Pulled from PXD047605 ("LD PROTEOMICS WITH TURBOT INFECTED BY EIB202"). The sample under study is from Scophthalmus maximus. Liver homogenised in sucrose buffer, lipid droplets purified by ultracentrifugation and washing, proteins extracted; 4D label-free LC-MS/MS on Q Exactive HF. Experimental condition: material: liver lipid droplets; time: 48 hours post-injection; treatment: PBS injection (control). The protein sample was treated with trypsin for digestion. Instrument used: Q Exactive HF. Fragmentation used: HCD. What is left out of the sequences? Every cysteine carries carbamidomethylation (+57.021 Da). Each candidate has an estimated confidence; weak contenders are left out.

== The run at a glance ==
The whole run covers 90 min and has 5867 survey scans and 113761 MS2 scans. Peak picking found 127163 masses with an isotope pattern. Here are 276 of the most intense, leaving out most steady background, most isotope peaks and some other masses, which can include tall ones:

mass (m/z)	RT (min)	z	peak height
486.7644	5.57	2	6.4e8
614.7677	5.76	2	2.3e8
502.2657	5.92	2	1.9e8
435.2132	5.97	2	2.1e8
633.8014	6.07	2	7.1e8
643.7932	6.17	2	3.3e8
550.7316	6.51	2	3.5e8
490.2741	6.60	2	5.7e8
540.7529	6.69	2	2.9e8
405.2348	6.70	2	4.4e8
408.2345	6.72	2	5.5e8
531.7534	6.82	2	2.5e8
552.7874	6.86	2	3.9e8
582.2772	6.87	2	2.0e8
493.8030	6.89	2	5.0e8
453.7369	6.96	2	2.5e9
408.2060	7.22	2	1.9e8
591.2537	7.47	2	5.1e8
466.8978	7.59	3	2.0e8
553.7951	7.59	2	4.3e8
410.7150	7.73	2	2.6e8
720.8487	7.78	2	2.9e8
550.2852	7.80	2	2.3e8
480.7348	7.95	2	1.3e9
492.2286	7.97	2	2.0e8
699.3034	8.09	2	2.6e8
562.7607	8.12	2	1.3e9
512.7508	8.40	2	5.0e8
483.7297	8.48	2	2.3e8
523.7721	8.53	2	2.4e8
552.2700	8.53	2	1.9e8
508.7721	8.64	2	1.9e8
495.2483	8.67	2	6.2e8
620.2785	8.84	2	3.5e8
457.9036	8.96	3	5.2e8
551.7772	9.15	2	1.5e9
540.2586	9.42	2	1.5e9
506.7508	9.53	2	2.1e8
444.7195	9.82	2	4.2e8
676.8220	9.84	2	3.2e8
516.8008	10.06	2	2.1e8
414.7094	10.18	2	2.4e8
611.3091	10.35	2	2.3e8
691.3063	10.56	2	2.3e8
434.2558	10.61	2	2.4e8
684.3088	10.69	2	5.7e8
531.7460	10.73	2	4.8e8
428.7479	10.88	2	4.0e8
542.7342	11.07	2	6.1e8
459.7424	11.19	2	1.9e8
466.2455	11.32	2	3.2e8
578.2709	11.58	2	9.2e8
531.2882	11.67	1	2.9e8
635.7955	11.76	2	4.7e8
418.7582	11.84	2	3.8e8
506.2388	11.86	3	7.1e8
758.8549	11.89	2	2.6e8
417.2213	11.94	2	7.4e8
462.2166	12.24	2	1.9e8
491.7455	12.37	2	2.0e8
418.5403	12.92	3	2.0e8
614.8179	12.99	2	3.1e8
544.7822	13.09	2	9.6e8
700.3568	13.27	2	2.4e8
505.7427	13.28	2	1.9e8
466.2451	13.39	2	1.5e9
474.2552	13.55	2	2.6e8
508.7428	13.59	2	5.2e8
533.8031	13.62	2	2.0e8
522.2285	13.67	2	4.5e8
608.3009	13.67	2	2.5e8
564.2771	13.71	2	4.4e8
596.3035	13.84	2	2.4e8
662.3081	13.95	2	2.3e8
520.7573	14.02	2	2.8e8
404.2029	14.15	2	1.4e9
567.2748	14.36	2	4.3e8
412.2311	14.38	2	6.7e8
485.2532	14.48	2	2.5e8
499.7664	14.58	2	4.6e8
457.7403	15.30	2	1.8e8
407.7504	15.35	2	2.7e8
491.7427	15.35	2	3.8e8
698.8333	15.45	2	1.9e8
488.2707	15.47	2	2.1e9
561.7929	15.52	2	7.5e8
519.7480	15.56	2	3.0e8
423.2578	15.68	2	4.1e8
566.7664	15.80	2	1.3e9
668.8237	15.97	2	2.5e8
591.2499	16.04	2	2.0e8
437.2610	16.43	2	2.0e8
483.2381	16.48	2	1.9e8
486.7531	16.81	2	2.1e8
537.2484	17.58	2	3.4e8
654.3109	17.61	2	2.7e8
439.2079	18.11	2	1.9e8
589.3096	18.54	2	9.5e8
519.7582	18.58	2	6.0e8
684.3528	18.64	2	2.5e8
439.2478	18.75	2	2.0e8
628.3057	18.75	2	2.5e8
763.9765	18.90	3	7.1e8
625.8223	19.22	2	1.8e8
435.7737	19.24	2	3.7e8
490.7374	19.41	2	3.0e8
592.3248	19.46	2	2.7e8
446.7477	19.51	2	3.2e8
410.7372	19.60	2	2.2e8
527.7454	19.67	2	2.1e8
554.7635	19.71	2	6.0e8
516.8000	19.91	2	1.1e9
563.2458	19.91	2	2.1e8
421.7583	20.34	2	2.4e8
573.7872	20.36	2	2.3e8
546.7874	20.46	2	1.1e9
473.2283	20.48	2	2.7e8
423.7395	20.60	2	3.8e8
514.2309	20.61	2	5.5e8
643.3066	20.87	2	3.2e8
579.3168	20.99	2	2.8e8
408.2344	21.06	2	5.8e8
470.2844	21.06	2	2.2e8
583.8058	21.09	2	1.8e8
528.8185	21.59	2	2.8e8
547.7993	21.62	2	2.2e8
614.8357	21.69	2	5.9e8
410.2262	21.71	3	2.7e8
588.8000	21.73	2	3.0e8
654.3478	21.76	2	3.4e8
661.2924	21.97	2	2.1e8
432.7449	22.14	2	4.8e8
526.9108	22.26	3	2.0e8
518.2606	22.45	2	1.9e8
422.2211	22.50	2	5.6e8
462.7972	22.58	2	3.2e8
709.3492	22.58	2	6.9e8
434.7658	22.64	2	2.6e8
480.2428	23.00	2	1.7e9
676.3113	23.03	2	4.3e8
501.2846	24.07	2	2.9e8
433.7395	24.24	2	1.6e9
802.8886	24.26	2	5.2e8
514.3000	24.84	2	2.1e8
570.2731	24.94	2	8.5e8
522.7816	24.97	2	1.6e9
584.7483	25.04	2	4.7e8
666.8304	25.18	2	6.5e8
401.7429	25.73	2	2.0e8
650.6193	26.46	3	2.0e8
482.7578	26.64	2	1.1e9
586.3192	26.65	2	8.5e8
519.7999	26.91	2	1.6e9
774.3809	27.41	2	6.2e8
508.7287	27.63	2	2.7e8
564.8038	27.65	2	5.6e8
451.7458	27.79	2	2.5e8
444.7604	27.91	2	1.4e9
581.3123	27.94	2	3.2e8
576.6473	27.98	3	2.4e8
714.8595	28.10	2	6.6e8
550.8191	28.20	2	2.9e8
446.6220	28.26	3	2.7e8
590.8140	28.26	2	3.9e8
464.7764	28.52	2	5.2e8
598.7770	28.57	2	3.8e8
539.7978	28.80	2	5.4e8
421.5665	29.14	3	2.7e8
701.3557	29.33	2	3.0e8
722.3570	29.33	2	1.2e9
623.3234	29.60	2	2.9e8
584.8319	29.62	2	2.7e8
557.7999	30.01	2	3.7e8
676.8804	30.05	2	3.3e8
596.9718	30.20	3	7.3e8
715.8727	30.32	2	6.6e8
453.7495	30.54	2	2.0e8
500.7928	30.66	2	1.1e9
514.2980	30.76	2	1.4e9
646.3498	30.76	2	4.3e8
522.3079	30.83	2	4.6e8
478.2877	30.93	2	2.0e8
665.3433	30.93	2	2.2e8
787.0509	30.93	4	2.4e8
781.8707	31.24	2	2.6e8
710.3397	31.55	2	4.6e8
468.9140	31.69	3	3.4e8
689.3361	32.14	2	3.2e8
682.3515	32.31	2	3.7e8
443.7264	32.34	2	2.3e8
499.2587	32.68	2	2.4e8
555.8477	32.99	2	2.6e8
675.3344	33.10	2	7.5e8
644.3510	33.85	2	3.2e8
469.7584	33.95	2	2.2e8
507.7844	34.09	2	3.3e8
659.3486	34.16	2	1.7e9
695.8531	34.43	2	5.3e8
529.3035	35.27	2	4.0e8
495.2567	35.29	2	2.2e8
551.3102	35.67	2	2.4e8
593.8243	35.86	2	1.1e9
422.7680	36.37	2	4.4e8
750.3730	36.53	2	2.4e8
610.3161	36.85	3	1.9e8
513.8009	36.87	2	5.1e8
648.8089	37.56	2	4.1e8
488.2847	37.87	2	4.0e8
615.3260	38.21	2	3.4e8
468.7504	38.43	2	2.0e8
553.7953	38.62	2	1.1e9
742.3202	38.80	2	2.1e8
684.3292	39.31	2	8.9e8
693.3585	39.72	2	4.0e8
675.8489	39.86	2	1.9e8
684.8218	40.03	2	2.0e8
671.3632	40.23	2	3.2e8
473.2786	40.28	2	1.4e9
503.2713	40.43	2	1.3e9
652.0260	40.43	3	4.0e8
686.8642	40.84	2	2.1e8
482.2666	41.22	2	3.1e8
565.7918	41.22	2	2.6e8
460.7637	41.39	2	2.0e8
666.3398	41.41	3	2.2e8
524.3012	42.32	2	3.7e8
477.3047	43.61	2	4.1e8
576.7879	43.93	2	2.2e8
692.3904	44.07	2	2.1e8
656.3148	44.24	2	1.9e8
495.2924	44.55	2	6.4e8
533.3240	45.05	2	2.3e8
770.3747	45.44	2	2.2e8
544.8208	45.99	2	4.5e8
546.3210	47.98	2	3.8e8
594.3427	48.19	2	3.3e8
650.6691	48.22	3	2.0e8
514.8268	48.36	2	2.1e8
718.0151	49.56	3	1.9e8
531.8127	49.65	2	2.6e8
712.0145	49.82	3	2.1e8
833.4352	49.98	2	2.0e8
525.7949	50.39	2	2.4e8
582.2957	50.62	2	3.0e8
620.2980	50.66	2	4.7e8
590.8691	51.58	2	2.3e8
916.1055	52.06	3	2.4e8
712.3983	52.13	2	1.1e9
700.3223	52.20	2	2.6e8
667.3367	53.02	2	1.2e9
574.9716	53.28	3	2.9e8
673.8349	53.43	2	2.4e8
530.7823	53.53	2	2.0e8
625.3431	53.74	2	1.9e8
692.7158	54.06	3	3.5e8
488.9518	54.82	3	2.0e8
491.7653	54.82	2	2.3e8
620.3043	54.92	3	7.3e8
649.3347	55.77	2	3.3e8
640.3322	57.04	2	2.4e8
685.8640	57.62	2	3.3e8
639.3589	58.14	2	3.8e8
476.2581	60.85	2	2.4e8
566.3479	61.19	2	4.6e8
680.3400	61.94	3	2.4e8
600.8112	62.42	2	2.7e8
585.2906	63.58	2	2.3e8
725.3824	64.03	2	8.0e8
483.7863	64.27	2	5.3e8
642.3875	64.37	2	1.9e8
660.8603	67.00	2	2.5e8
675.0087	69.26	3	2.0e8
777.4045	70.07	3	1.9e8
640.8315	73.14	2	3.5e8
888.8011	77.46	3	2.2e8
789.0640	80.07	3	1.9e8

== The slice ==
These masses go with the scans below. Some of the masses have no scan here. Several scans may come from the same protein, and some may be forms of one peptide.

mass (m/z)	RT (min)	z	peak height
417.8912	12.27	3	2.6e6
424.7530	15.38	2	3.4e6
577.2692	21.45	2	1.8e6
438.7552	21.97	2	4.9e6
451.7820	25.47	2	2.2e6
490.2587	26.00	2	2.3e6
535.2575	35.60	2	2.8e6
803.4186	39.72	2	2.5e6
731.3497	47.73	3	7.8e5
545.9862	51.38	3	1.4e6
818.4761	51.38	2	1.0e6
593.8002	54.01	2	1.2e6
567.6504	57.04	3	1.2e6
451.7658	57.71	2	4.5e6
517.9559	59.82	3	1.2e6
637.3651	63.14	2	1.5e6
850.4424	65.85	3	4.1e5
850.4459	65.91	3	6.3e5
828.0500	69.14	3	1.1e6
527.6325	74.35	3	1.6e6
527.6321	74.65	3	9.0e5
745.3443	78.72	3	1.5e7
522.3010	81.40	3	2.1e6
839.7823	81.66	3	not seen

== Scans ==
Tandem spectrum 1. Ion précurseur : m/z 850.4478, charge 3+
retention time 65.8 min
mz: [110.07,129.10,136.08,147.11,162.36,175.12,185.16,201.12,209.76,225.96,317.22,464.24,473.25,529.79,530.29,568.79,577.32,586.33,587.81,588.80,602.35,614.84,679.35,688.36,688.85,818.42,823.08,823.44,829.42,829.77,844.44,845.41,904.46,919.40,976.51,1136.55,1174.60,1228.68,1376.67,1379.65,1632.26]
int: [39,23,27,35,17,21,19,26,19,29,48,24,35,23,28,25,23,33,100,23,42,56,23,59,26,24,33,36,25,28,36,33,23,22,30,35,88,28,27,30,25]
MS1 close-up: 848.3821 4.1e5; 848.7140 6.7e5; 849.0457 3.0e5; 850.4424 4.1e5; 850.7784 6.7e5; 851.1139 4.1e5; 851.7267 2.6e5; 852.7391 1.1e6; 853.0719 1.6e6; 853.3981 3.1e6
What it could be:
1. EVHDLLHTLLGM[Oxidation]PTNM[Oxidation]LGEVAVK (0.90)
Peak annotations: {"y11++": 587.81, "y11": 1174.60, "b12++": 688.36, "b11++": 614.84, "y3": 317.22, "y6": 602.35, "H immonium": 110.07, "b7": 844.44, "y1": 147.11, "b8++": 473.25, "b10++": 586.33, "y9": 976.51, "b11": 1228.68, "y10-H2O++": 530.29, "a2": 201.12, "b8-H2O++": 464.24, "b10-H2O++": 577.32, "y1-H2O": 129.10, "b9++": 529.79, "b12-H2O++": 679.35}

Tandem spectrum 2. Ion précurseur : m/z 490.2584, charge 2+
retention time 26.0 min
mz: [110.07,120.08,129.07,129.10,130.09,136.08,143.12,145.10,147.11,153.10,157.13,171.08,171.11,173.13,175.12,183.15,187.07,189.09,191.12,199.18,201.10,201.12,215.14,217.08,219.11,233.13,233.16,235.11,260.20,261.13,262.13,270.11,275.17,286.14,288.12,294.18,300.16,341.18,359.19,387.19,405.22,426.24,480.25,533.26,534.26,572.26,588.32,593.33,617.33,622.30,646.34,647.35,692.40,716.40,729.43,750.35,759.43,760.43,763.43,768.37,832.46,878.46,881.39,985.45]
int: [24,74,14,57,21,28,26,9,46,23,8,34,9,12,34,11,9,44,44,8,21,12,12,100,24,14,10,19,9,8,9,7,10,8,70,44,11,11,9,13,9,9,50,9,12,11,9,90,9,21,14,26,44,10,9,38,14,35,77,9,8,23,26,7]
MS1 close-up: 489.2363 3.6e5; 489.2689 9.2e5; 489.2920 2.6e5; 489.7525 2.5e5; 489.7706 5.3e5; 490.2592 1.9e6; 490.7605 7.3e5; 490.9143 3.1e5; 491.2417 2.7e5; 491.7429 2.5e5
What it could be:
1. TDAVIGEFK (0.99)
Peak annotations: {"b2": 217.08, "y5": 593.33, "y7": 763.43, "F immonium": 120.08, "b3": 288.12, "y1-H2O": 129.10, "y4": 480.25, "y1": 147.11, "a2": 189.09, "y6": 692.40, "y2": 294.18, "AV-CO internal": 143.12, "y8": 878.46, "y1-NH3": 130.09, "b4": 387.19, "IGE internal": 300.16, "AV internal": 171.11, "DA internal": 187.07, "a4": 359.19, "y3-H2O": 405.22, "DAV internal": 286.14, "b3-H2O": 270.11}

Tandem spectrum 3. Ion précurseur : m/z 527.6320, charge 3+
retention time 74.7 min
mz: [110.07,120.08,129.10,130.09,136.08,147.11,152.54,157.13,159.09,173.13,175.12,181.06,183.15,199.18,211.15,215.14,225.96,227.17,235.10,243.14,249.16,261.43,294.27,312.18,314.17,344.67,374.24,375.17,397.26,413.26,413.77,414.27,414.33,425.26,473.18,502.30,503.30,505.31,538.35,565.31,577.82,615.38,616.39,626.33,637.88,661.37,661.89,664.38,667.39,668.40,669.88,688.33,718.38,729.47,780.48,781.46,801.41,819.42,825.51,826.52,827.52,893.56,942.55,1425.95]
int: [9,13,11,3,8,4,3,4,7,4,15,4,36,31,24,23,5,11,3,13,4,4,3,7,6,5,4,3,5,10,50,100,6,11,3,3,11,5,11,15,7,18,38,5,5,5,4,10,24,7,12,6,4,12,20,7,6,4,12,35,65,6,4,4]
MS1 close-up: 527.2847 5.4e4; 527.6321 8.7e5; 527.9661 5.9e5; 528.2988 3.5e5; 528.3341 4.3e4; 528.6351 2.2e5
What it could be:
1. IEALNM[Oxidation]LLEIIHR (0.99)
Peak annotations: {"y5": 667.39, "a2": 215.14, "y6": 780.48, "y1": 175.12, "b2": 243.14, "y11++": 669.88, "y3": 425.26, "y4": 538.35, "H immonium": 110.07, "y9++": 577.82, "y2": 312.18, "b7": 801.41, "b6": 688.33, "b3": 314.17, "y7": 893.56, "y11-CH4SO++": 637.88, "y11-NH3++": 661.37, "LNM[Oxidation] internal": 375.17}

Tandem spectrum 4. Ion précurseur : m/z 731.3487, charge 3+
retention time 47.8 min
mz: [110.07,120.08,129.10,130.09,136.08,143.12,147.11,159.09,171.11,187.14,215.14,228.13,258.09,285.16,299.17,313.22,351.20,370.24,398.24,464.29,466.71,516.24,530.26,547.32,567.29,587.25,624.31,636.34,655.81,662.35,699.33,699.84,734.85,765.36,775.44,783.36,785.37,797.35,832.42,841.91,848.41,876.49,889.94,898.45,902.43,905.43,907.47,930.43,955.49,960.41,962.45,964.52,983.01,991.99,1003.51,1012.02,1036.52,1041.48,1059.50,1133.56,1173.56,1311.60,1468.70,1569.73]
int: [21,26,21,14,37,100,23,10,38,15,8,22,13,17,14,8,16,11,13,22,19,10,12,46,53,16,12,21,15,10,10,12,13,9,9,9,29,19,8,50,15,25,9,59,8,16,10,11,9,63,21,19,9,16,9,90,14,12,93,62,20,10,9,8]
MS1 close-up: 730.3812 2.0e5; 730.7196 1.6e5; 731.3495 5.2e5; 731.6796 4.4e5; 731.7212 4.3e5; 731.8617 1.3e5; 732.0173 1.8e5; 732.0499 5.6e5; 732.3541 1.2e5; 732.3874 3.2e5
What it could be:
1. TISDHENYVPCTLDPVFGK (0.99)
Peak annotations: {"b8": 960.41, "y10": 1133.56, "y10++": 567.29, "y5": 547.32, "Y immonium": 136.08, "F immonium": 120.08, "y8": 876.49, "y1": 147.11, "H immonium": 110.07, "y1-H2O": 129.10, "b7": 797.35, "PCTLD internal": 587.25, "y3": 351.20, "a2": 187.14, "y1-NH3": 130.09, "y9": 1036.52, "b9-H2O": 1041.48, "y6": 662.35, "y7": 775.44, "b2": 215.14}

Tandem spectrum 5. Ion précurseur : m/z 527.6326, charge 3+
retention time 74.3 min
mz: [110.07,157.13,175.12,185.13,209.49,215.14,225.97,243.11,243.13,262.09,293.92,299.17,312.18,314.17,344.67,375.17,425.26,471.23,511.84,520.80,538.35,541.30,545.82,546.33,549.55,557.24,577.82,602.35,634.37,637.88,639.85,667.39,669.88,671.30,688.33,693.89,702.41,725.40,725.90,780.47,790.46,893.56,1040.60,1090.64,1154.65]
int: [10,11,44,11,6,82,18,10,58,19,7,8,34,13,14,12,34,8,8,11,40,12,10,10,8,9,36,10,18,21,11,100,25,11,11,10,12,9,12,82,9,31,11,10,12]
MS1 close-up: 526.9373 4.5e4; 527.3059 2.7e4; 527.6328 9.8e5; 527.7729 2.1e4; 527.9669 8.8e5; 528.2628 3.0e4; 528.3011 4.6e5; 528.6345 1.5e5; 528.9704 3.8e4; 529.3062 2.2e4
The same precursor as scan 3 and at about the same time. Shared peaks include that scan's y2, y3, y4, y5, y6, y7, y9++ and y11++.
What it could be:
1. IEALNM[Oxidation]LLEIIHR (0.99)
Peak annotations: {"y5": 667.39, "y6": 780.47, "a2": 215.14, "b2": 243.13, "y1": 175.12, "y4": 538.35, "y9++": 577.82, "y3": 425.26, "y2": 312.18, "y7": 893.56, "y11++": 669.88, "y11-CH4SO++": 637.88, "NM[Oxidation] internal": 262.09, "y10++": 634.37, "b3": 314.17, "b5": 541.30, "y12-NH3++": 725.90, "y9": 1154.65, "y8++": 520.80, "y8": 1040.60, "AL internal": 185.13, "AL-CO internal": 157.13, "b6-NH3": 671.30, "b6": 688.33, "y9-CH4SO++ iso1": 546.33, "y9-CH4SO": 1090.64, "y9-CH4SO++": 545.82, "H immonium": 110.07, "y12-H2O++": 725.40, "ALN internal": 299.17}

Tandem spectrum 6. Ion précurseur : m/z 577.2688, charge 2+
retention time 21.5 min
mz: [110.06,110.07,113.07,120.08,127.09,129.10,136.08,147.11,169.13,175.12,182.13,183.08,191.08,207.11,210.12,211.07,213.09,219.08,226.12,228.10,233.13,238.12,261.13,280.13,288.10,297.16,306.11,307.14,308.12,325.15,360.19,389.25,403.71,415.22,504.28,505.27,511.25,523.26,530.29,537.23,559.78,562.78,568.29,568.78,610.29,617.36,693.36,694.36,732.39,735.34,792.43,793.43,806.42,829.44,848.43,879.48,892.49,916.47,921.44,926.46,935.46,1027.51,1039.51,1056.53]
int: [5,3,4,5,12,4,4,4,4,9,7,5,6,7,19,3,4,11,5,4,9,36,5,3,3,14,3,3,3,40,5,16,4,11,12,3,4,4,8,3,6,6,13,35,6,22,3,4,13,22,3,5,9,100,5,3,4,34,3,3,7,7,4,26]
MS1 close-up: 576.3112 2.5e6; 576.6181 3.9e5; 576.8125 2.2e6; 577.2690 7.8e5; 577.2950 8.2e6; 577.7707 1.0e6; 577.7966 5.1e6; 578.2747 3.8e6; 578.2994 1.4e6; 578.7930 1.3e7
What it could be:
1. M[Oxidation]ASLPDGSFGR (0.75)
Peak annotations: {"y7": 735.34, "b2": 219.08, "y1": 175.12, "y9": 935.46, "a2": 191.08, "y8": 848.43, "F immonium": 120.08, "y5": 523.26, "b3-H2O": 288.10, "b3": 306.11}

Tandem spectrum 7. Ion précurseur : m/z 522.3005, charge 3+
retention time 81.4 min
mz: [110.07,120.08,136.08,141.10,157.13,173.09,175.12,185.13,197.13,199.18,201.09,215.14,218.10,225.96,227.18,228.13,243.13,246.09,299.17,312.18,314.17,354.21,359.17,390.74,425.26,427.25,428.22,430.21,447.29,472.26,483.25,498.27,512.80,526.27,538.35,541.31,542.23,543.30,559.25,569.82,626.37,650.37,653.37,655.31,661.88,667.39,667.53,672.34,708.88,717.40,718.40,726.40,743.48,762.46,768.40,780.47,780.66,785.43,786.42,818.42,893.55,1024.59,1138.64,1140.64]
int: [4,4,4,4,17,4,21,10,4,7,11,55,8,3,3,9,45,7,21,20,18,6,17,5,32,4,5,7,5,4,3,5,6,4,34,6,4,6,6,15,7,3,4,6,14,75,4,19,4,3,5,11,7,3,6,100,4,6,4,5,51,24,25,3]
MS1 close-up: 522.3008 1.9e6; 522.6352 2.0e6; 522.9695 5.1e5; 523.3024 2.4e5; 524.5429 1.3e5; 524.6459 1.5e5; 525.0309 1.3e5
Compared with scan 3, this peptide measures about 15.99 Da lighter. Recurring here: that scan's b3, y1, y2, y3, y4, y5, y6 and y7. Moved by the same mass, divided by the ion's charge: scan 3's b6 to 672.34, b7 to 785.43, y9++ to 569.82, y11++ to 661.88.
What it could be:
1. IEALNMLLEIIHR (0.99)
Peak annotations: {"y6": 780.47, "y5": 667.39, "a2": 215.14, "y7": 893.55, "b2": 243.13, "y4": 538.35, "y3": 425.26, "y9": 1138.64, "y8": 1024.59, "y1": 175.12, "ALN internal": 299.17, "y2": 312.18, "b6": 672.34, "b3": 314.17, "AL-CO internal": 157.13, "LNM internal": 359.17, "y9++": 569.82, "y11++": 661.88, "EA internal": 201.09, "y12++": 726.40, "AL internal": 185.13, "LN internal": 228.13, "NM-CO internal": 218.10, "ALNM internal": 430.21, "LL-CO internal": 199.18, "NM internal": 246.09, "y10++": 626.37, "y8++": 512.80, "b7-NH3": 768.40, "b7": 785.43, "b6-NH3": 655.31, "y6++": 390.74, "y7++": 447.29, "EALN internal": 428.22, "b4": 427.25, "LNML internal": 472.26, "y11-NH3++": 653.37, "EA-CO internal": 173.09, "H immonium": 110.07, "LL internal": 227.18, "y5-NH3": 650.37, "b10": 1140.64, "y12-H2O++": 717.40, "y6-H2O": 762.46}

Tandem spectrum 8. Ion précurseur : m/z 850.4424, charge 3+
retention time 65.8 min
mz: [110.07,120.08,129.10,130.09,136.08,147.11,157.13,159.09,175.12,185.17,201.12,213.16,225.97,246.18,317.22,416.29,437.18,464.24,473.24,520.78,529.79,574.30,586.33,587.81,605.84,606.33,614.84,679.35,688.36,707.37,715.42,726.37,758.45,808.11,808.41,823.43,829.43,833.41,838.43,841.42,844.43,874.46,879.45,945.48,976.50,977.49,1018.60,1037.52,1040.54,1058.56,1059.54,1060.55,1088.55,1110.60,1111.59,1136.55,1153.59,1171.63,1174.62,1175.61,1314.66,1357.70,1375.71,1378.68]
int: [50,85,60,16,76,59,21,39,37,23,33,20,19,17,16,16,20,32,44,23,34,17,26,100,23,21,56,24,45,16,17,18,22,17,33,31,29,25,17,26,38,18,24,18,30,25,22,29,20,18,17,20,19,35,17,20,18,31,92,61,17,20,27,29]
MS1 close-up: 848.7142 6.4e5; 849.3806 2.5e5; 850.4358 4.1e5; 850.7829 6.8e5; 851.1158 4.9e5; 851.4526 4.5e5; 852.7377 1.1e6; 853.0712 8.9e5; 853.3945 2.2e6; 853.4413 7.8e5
The same precursor as scan 1 and at about the same time. Recurring here: that scan's b10++, b11++, b12++, y1, y3, y9, y11 and y11++.
What it could be:
1. EVHDLLHTLLGM[Oxidation]PTNM[Oxidation]LGEVAVK (0.99)
Peak annotations: {"y11++": 587.81, "y11": 1174.62, "y1-H2O": 129.10, "y1": 147.11, "b11++": 614.84, "H immonium": 110.07, "b12++": 688.36, "b8++": 473.24, "b7": 844.43, "b9++": 529.79, "a2": 201.12, "b8-H2O++": 464.24, "b10": 1171.63, "y9": 976.50, "y13": 1378.68, "b12": 1375.71, "b10++": 586.33, "b12-H2O++": 679.35, "b11-H2O++": 605.84, "b9-H2O++": 520.78, "b12-H2O": 1357.70, "y10-NH3": 1060.55, "b9-H2O": 1040.54, "b9": 1058.56, "b8": 945.48, "y2": 246.18, "y10-H2O": 1059.54, "y4": 416.29, "b6": 707.37, "y3": 317.22, "y1-NH3": 130.09}

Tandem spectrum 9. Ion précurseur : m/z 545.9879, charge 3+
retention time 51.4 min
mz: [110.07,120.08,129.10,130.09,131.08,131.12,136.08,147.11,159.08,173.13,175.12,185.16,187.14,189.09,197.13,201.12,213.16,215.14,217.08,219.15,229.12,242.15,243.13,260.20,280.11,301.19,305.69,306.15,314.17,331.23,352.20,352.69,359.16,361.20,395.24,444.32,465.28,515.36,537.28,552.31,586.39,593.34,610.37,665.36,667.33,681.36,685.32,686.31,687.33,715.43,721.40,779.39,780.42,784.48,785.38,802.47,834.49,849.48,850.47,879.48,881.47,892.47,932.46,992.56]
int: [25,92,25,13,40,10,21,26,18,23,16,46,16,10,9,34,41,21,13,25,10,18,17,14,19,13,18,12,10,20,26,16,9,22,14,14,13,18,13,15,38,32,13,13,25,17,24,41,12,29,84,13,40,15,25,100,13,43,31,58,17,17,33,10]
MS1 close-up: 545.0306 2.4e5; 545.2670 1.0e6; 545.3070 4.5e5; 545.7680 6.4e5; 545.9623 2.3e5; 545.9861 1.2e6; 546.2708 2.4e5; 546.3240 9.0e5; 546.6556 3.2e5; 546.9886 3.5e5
What it could be:
1. TLHLQQISEAALALK (0.99)
Peak annotations: {"y8": 802.47, "b6": 721.40, "y6": 586.39, "b5": 593.34, "y7": 715.43, "y1": 147.11, "b3": 352.20, "H immonium": 110.07, "y1-H2O": 129.10, "b6++": 361.20, "b2": 215.14, "y3": 331.23, "y5": 515.36, "a2": 187.14, "b6-NH3++": 352.69, "y2": 260.20, "y4": 444.32, "b7": 834.49, "y1-NH3": 130.09, "b4": 465.28, "SEAA internal": 359.16, "b2-H2O": 197.13}

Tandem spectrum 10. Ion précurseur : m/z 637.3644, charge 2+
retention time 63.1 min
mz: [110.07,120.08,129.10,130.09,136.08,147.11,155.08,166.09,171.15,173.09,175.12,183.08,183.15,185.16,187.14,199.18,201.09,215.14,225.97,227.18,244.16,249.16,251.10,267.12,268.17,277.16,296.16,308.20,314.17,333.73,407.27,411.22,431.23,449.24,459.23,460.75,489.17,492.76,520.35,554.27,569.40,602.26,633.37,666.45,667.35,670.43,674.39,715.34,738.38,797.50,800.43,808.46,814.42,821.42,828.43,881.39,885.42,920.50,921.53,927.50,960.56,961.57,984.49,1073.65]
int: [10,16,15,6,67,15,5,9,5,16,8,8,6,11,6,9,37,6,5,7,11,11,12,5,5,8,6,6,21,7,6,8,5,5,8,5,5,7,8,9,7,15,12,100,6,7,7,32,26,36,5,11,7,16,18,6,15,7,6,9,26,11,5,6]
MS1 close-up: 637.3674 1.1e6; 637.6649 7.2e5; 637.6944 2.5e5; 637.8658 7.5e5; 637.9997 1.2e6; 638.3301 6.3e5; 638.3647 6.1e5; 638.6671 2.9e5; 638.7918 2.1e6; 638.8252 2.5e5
What it could be:
1. EALYMPPIVIK (0.99)
Peak annotations: {"y6": 666.45, "Y immonium": 136.08, "b2": 201.09, "y7": 797.50, "y8": 960.56, "b3": 314.17, "a2": 173.09, "y1": 147.11, "y1-H2O": 129.10, "LY-CO internal": 249.16, "LY internal": 277.16, "b2-H2O": 183.08, "b4-H2O": 459.23, "PPIVI internal": 520.35, "y6++": 333.73, "y5": 569.40, "y9": 1073.65, "PPI internal": 308.20, "b3-H2O": 296.16, "y1-NH3": 130.09}

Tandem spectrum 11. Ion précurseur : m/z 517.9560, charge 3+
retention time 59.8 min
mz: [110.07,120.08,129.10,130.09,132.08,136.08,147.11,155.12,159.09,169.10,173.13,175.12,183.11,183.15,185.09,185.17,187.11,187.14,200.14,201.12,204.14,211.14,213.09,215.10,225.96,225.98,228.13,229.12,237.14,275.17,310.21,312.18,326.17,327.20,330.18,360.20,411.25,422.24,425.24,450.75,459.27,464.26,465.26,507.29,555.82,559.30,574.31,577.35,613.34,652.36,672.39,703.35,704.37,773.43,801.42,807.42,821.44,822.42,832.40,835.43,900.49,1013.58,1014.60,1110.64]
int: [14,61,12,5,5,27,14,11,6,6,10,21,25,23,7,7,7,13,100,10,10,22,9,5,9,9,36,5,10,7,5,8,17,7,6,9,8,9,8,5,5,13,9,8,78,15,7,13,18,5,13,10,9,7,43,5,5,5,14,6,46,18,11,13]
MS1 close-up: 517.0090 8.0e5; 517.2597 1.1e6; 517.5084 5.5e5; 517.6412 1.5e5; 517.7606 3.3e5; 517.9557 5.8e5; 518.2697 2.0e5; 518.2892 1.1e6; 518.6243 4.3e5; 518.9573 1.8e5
What it could be:
1. NLVDPLVEIHFAGK (0.99)
Peak annotations: {"a2": 200.14, "y10++": 555.82, "F immonium": 120.08, "y8": 900.49, "y7": 801.42, "b2": 228.13, "PL-CO internal": 183.15, "PL internal": 211.14, "y9": 1013.58, "y11++": 613.34, "DPL internal": 326.17, "y5": 559.30, "H immonium": 110.07, "y1": 147.11, "y6": 672.39, "y10": 1110.64, "y1-H2O": 129.10, "y2": 204.14, "VE-CO internal": 201.12, "y4": 422.24, "DP internal": 213.09, "y9++": 507.29, "LVDP internal": 425.24, "DP-CO internal": 185.09, "b3": 327.20, "y2-NH3": 187.11, "y3": 275.17, "y8++": 450.75, "y1-NH3": 130.09, "PLV internal": 310.21, "VD internal": 215.10, "VE internal": 229.12}

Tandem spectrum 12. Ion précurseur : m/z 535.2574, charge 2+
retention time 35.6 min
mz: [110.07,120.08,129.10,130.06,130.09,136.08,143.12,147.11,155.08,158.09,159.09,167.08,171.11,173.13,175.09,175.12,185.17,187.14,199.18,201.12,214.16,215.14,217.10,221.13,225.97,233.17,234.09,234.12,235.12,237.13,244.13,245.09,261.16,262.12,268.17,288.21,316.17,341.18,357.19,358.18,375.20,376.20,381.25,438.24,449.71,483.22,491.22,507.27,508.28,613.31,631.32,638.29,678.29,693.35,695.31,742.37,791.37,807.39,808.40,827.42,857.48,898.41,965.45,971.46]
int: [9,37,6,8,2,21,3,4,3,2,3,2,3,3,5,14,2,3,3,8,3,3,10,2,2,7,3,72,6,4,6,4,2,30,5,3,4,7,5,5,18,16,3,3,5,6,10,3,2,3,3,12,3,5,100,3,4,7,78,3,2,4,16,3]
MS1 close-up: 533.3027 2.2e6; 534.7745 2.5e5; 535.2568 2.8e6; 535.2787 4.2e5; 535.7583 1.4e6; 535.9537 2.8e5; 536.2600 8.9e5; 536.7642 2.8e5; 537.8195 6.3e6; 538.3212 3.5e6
What it could be:
1. NFLGFDSNR (0.99)
Peak annotations: {"y6": 695.31, "y7": 808.40, "a2": 234.12, "F immonium": 120.08, "b2": 262.12, "b3": 375.20, "y3": 376.20, "y1": 175.12, "y5": 638.29, "y4": 491.22, "FL-CO internal": 233.17, "b3-H2O": 357.19, "b3-NH3": 358.18, "y7-NH3": 791.37, "b2-NH3": 245.09, "LG internal": 171.11, "y6-NH3": 678.29, "LG-CO internal": 143.12, "FL internal": 261.16, "y1-NH3": 158.09}

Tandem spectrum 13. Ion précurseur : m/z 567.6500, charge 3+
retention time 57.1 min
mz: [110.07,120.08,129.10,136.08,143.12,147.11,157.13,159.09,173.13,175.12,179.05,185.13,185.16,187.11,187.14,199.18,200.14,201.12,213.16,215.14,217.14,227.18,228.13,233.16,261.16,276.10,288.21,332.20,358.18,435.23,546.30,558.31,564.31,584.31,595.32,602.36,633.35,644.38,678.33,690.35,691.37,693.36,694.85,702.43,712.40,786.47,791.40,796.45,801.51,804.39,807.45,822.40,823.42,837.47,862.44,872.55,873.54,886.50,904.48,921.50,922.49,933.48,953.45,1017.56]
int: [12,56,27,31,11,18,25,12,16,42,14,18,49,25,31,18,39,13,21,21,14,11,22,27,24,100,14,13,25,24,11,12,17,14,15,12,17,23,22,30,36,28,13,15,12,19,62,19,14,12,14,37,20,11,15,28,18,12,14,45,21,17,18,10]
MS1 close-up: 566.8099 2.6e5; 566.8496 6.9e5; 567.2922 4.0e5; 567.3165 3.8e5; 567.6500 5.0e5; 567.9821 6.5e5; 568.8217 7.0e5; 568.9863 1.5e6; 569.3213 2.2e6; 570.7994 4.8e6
What it could be:
1. ALLAVGSGVAALQDPYR (0.85)
2. NIAGEVVLITGSGSGIGR with an M+1 precursor (0.05)
Peak annotations under the best match: {"y6": 791.40, "y1": 175.12, "Y immonium": 136.08, "y14-H2O++": 693.36, "a2": 157.13, "y3": 435.23, "y5": 678.33, "b2": 185.13, "y8": 933.48, "y7": 862.44}

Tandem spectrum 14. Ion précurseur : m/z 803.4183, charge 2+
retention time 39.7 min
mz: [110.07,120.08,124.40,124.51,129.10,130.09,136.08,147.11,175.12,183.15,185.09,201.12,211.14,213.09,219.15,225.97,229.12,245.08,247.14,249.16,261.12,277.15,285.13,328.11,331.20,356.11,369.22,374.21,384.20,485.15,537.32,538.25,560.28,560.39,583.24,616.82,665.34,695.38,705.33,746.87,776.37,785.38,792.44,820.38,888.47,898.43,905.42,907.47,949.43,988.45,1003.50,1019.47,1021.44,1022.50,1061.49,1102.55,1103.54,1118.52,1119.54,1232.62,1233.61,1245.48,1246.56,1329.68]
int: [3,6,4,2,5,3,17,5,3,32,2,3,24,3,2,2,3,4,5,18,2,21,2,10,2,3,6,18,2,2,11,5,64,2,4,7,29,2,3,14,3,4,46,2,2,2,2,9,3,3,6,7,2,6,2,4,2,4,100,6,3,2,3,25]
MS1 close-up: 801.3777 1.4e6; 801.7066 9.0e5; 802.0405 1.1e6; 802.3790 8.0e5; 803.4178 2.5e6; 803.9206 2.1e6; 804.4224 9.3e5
What it could be:
1. IYPLPDDPSAPAPPR (0.99)
Peak annotations: {"y11": 1119.54, "y11++": 560.28, "y8": 792.44, "PL-CO internal": 183.15, "y13++": 665.34, "y13": 1329.68, "PL internal": 211.14, "b2": 277.15, "a2": 249.16, "b3": 374.21, "Y immonium": 136.08, "y14++": 746.87, "y5": 537.32, "PDD internal": 328.11, "y9": 907.47, "y12++": 616.82, "y12": 1232.62, "y10": 1022.50, "y3": 369.22, "PLPDD internal": 538.25, "PDDPSA internal": 583.24, "y1": 175.12, "PD internal": 213.09, "PS internal": 185.09, "YP internal": 261.12}

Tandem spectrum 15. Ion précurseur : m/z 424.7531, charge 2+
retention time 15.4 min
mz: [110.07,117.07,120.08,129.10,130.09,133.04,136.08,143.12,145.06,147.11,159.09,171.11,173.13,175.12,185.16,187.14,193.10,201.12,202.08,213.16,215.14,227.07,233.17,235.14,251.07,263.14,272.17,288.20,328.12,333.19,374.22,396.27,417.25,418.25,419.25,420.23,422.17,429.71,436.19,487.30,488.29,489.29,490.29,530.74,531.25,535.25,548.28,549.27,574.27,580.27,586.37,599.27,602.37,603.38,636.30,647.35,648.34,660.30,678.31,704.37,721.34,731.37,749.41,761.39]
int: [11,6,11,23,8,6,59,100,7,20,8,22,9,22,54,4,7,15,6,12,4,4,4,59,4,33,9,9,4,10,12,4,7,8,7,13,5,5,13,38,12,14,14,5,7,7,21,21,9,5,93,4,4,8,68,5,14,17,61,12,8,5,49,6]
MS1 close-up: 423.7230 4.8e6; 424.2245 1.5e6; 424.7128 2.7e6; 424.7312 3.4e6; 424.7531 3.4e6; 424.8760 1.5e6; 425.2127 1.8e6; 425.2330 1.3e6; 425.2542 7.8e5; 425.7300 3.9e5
What it could be:
1. VYVIQAR (0.90)
Peak annotations: {"y5": 586.37, "Y immonium": 136.08, "a2": 235.14, "y4": 487.30, "b2": 263.14, "y1": 175.12, "y3": 374.22}

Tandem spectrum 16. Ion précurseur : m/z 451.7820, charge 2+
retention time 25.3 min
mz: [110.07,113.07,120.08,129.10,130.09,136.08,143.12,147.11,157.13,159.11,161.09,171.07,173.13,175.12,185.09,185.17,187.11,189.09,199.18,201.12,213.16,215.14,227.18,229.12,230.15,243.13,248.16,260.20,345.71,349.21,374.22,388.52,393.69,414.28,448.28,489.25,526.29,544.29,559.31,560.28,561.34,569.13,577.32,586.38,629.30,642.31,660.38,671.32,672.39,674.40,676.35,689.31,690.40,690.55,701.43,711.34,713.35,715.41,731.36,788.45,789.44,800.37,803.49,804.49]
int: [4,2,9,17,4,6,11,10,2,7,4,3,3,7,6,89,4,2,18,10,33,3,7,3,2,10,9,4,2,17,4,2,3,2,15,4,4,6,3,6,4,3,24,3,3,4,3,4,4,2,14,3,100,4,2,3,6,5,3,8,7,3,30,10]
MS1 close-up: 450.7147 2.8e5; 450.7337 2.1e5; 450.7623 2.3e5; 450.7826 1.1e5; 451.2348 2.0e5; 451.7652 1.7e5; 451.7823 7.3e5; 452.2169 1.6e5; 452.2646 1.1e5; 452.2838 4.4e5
What it could be:
1. VLLEVTTK (0.99)
Peak annotations: {"y6": 690.40, "a2": 185.17, "b2": 213.16, "y7": 803.49, "y5": 577.32, "LL-CO internal": 199.18, "y3": 349.21, "y1-H2O": 129.10, "y4": 448.28, "LE internal": 243.13, "y1": 147.11, "VT internal": 201.12, "y2": 248.16, "LL internal": 227.18, "y6-H2O": 672.39, "y1-NH3": 130.09, "y5-H2O": 559.31, "EV internal": 229.12, "LE-CO internal": 215.14, "VT-CO internal": 173.13, "y6++": 345.71, "y2-H2O": 230.15}

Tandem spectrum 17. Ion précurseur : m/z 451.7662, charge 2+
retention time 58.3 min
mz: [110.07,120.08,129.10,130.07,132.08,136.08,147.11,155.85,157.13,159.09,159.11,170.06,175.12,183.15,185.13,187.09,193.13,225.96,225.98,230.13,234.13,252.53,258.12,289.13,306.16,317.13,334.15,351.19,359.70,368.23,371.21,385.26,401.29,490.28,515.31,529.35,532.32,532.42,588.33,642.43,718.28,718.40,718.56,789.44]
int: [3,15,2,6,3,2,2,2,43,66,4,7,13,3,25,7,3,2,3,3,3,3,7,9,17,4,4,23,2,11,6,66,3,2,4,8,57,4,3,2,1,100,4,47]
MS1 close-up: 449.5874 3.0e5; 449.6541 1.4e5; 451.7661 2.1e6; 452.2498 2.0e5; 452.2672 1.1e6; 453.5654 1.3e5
What it could be:
1. LAWFPIR (0.99)
Peak annotations: {"y5": 718.40, "y3": 385.26, "W immonium": 159.09, "y4": 532.32, "y6": 789.44, "a2": 157.13, "b2": 185.13, "y5-NH3++": 351.19, "WF-CO internal": 306.16, "F immonium": 120.08, "y1": 175.12, "y3-NH3": 368.23, "AW internal": 258.12, "b3": 371.21, "WF internal": 334.15, "AW-CO internal": 230.13, "y5++": 359.70}

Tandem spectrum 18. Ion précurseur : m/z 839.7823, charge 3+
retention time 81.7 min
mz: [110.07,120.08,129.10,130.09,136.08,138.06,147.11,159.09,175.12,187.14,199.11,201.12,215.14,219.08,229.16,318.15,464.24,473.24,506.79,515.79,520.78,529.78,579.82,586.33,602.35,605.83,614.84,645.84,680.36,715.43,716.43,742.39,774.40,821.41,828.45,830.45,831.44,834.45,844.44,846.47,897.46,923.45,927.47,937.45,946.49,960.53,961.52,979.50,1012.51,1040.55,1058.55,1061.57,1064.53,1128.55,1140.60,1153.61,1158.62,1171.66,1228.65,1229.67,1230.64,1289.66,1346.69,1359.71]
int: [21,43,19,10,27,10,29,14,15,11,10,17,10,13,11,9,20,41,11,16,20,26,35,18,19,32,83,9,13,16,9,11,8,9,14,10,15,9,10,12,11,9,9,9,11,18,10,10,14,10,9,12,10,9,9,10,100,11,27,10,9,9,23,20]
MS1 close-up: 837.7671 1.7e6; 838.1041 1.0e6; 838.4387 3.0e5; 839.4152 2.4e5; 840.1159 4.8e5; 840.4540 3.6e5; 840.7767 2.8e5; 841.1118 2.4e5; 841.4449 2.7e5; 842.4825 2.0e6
Against scan 8, the neutral mass is about 31.98 Da lighter. Shared peaks include scan 8's b7, b8++, b9, b9++, b10++, b11++ and y1. Shifted by that mass: scan 8's y13 to 1346.69.
What it could be:
1. EVHDLLHTLLGMPTNMLGEVAVK (0.99)
Peak annotations: {"y11": 1158.62, "b11++": 614.84, "b8++": 473.24, "y11++": 579.82, "b11-H2O++": 605.83, "y1": 147.11, "b11": 1228.65, "b9++": 529.78, "y13": 1346.69, "H immonium": 110.07, "b12": 1359.71, "b9-H2O++": 520.78, "b8-H2O++": 464.24, "y6": 602.35, "y1-H2O": 129.10, "b10++": 586.33, "y9": 960.53, "a2": 201.12, "y7": 715.43, "y8-H2O": 828.45, "b12++": 680.36, "y10": 1061.57, "y8": 846.47, "y17-NH3++": 897.46, "b10": 1171.66, "y2-NH3": 229.16, "TL-CO internal": 187.14, "b7": 844.44, "TL internal": 215.14, "PT internal": 199.11, "y1-NH3": 130.09, "b9-H2O": 1040.55, "y12": 1289.66, "b9": 1058.55, "b8-H2O": 927.47, "y11-H2O": 1140.60}

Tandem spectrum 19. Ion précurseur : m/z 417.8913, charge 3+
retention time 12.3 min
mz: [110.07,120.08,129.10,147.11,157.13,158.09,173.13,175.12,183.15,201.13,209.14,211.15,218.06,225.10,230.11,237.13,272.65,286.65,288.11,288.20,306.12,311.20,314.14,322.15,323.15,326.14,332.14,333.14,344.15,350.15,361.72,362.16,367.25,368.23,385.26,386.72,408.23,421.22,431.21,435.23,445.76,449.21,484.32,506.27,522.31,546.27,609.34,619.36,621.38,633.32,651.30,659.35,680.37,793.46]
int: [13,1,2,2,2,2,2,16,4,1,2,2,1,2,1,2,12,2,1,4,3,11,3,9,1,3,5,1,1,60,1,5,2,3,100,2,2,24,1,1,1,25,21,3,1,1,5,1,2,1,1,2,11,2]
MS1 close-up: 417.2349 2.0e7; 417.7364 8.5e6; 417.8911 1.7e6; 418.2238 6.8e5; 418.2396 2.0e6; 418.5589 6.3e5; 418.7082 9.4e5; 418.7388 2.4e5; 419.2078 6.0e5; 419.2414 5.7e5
What it could be:
1. HSHPLASVTFR (0.99)
Peak annotations: {"y1": 175.12, "H immonium": 110.07, "y6": 680.37, "y5": 609.34, "b3": 362.16, "y1-NH3": 158.09, "b5++": 286.65, "b2": 225.10, "y7": 793.46, "b3-H2O": 344.15, "b4++": 230.11, "y4": 522.31, "y8++": 445.76, "F immonium": 120.08}

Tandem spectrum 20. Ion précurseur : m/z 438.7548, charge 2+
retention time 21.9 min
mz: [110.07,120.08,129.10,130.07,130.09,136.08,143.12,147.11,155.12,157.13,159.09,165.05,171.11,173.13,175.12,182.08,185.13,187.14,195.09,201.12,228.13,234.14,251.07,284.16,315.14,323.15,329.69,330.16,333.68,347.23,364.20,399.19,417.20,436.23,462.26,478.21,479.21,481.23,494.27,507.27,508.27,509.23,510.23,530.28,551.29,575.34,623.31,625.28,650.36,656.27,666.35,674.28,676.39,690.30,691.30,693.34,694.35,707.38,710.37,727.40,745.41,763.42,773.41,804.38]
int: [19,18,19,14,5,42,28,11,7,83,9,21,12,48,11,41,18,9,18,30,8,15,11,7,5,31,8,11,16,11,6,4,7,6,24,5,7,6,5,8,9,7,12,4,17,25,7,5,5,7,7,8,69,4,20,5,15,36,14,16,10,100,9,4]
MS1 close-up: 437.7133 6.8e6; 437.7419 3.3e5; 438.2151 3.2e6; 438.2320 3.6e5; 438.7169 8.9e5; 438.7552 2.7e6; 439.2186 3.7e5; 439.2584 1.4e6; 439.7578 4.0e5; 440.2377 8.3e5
What it could be:
1. LSTLDLSK (0.99)
Peak annotations: {"y7": 763.42, "y6": 676.39, "a2": 173.13, "b2": 201.12, "y5": 575.34, "y4": 462.26, "y1-H2O": 129.10, "y2": 234.14, "TLD internal": 330.16, "y1": 147.11, "y3": 347.23, "y7-H2O": 745.41, "y6-H2O++": 329.69, "STLD internal": 417.20, "b3-H2O": 284.16, "y1-NH3": 130.09, "b5": 530.28}

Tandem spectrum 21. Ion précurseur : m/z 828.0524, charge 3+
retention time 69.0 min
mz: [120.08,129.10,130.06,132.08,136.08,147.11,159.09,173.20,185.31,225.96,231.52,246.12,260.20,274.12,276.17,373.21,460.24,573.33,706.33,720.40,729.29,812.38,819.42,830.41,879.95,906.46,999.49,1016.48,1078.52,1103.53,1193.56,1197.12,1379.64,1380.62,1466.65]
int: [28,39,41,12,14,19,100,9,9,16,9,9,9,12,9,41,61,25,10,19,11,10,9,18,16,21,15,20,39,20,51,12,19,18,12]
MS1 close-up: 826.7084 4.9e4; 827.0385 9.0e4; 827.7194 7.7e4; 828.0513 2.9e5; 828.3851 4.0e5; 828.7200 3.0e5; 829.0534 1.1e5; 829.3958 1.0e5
What it could be:
1. ESFKPSPGWSWDGDWFISPEK (0.99)
Peak annotations: {"W immonium": 159.09, "y4": 460.24, "y10": 1193.56, "y3": 373.21, "y9": 1078.52, "y1-H2O": 129.10, "F immonium": 120.08, "y5": 573.33, "b9": 1016.48, "y1": 147.11, "y6": 720.40, "y11": 1379.64, "b8": 830.41, "WS internal": 274.12, "y12": 1466.65, "WS-CO internal": 246.12, "FK internal": 276.17}

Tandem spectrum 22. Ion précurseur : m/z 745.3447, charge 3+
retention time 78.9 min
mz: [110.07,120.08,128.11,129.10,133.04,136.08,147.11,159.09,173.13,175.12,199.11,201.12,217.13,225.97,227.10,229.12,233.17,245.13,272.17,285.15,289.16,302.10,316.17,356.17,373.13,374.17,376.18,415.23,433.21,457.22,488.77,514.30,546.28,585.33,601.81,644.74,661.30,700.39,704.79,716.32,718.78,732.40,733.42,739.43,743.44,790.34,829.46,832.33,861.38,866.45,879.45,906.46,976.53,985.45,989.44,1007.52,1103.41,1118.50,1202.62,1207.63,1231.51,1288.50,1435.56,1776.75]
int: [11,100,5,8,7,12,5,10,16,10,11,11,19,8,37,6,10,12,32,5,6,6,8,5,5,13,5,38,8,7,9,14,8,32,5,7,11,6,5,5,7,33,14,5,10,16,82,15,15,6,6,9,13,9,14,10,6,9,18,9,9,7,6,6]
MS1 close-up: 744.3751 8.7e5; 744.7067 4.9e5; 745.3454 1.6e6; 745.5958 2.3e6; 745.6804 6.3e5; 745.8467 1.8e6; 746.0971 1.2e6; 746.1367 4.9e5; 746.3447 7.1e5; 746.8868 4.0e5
What it could be:
1. DGEATELSTVLEQAEDWANR (0.90)
Peak annotations: {"y6": 790.34, "y7": 861.38, "y8": 989.44, "y5": 661.30, "y1": 175.12, "W immonium": 159.09, "b10-H2O": 985.45, "y9": 1118.50, "y4": 546.28, "y2": 289.16, "b3": 302.10, "b7": 716.32, "b4": 373.13}

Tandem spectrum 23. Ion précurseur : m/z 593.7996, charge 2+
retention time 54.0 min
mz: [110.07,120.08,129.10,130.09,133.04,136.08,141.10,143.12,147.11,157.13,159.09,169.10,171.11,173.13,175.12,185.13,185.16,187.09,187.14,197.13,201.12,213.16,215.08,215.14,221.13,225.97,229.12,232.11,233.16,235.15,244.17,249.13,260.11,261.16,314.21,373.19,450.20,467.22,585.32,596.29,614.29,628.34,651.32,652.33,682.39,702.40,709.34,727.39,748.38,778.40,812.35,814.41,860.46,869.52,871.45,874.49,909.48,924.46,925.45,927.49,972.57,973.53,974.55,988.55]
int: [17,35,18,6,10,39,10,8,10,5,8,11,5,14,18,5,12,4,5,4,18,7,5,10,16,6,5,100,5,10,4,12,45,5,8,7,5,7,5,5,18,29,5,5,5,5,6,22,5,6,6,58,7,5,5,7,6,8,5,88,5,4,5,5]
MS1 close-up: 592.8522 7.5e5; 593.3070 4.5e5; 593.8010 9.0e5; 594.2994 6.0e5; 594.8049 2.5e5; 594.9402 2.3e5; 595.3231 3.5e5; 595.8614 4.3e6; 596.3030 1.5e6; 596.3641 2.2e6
What it could be:
1. CVLSIFYER (0.99)
Peak annotations: {"a2": 232.11, "y7": 927.49, "y6": 814.41, "b2": 260.11, "Y immonium": 136.08, "F immonium": 120.08, "y1": 175.12, "y4": 614.29, "LS internal": 201.12, "LS-CO internal": 173.13, "VL-CO internal": 185.16, "a1": 133.04, "LSI internal": 314.21, "b3": 373.19, "y3": 467.22, "VL internal": 213.16, "y7-H2O": 909.48, "y3-NH3": 450.20, "IF internal": 261.16, "IF-CO internal": 233.16}

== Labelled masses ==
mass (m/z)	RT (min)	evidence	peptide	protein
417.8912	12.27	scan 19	HSHPLASVTFR	Putative dysferlin (A0A2U9B0I7)
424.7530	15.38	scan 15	VYVIQAR	Putative dysferlin (A0A2U9B0I7)
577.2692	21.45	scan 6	M[Oxidation]ASLPDGSFGR (uncertain)	COQ4, if the peptide is right
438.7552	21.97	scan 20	LSTLDLSK	COQ4
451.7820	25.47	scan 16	VLLEVTTK	Putative dysferlin (A0A2U9B0I7)
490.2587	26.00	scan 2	TDAVIGEFK	Putative dysferlin (A0A2U9B0I7)
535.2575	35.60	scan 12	NFLGFDSNR	Putative dysferlin (A0A2U9B0I7)
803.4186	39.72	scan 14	IYPLPDDPSAPAPPR	Putative dysferlin (A0A2U9B0I7)
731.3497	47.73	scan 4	TISDHENYVPCTLDPVFGK	Putative dysferlin (A0A2U9B0I7)
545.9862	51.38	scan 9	TLHLQQISEAALALK	Putative dysferlin (A0A2U9B0I7)
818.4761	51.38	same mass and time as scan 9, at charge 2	TLHLQQISEAALALK	Putative dysferlin (A0A2U9B0I7)
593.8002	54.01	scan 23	CVLSIFYER	COQ4
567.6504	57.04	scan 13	ALLAVGSGVAALQDPYR	COQ4
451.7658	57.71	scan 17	LAWFPIR	Putative dysferlin (A0A2U9B0I7)
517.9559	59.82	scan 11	NLVDPLVEIHFAGK	Putative dysferlin (A0A2U9B0I7)
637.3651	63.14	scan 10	EALYMPPIVIK	Putative dysferlin (A0A2U9B0I7)
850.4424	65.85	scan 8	EVHDLLHTLLGM[Oxidation]PTNM[Oxidation]LGEVAVK	COQ4
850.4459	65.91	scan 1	EVHDLLHTLLGM[Oxidation]PTNM[Oxidation]LGEVAVK	COQ4
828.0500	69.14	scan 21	ESFKPSPGWSWDGDWFISPEK	Putative dysferlin (A0A2U9B0I7)
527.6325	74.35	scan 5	IEALNM[Oxidation]LLEIIHR	Putative dysferlin (A0A2U9B0I7)
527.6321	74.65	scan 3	IEALNM[Oxidation]LLEIIHR	Putative dysferlin (A0A2U9B0I7)
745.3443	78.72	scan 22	DGEATELSTVLEQAEDWANR	Putative dysferlin (A0A2U9B0I7)
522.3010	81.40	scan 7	IEALNMLLEIIHR	Putative dysferlin (A0A2U9B0I7)
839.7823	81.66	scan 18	EVHDLLHTLLGMPTNMLGEVAVK	COQ4

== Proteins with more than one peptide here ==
- Scans 1, 8, 13, 18, 20 and 23: 4 peptides of Ubiquinone biosynthesis protein COQ4 homolog, mitochondrial (COQ4, A0A8D2ZQK2). These scans cover residues 77-93, 134-141, 188-210 and 258-266 of its 314 residues. Scan 6 may belong here too.
- Scans 2, 3, 4, 5, 7, 9, 10, 11, 12, 14, 15, 16, 17, 19, 21 and 22: 14 peptides of Putative dysferlin (SMAX5B_007069, A0A2U9B0I7). These scans cover residues 14-24, 309-317, 419-427, 429-442, 557-564, 673-685, 746-780, 915-935, 1251-1257, 1392-1402, 1557-1571, 1588-1594 and 1617-1635 of its 2023 residues.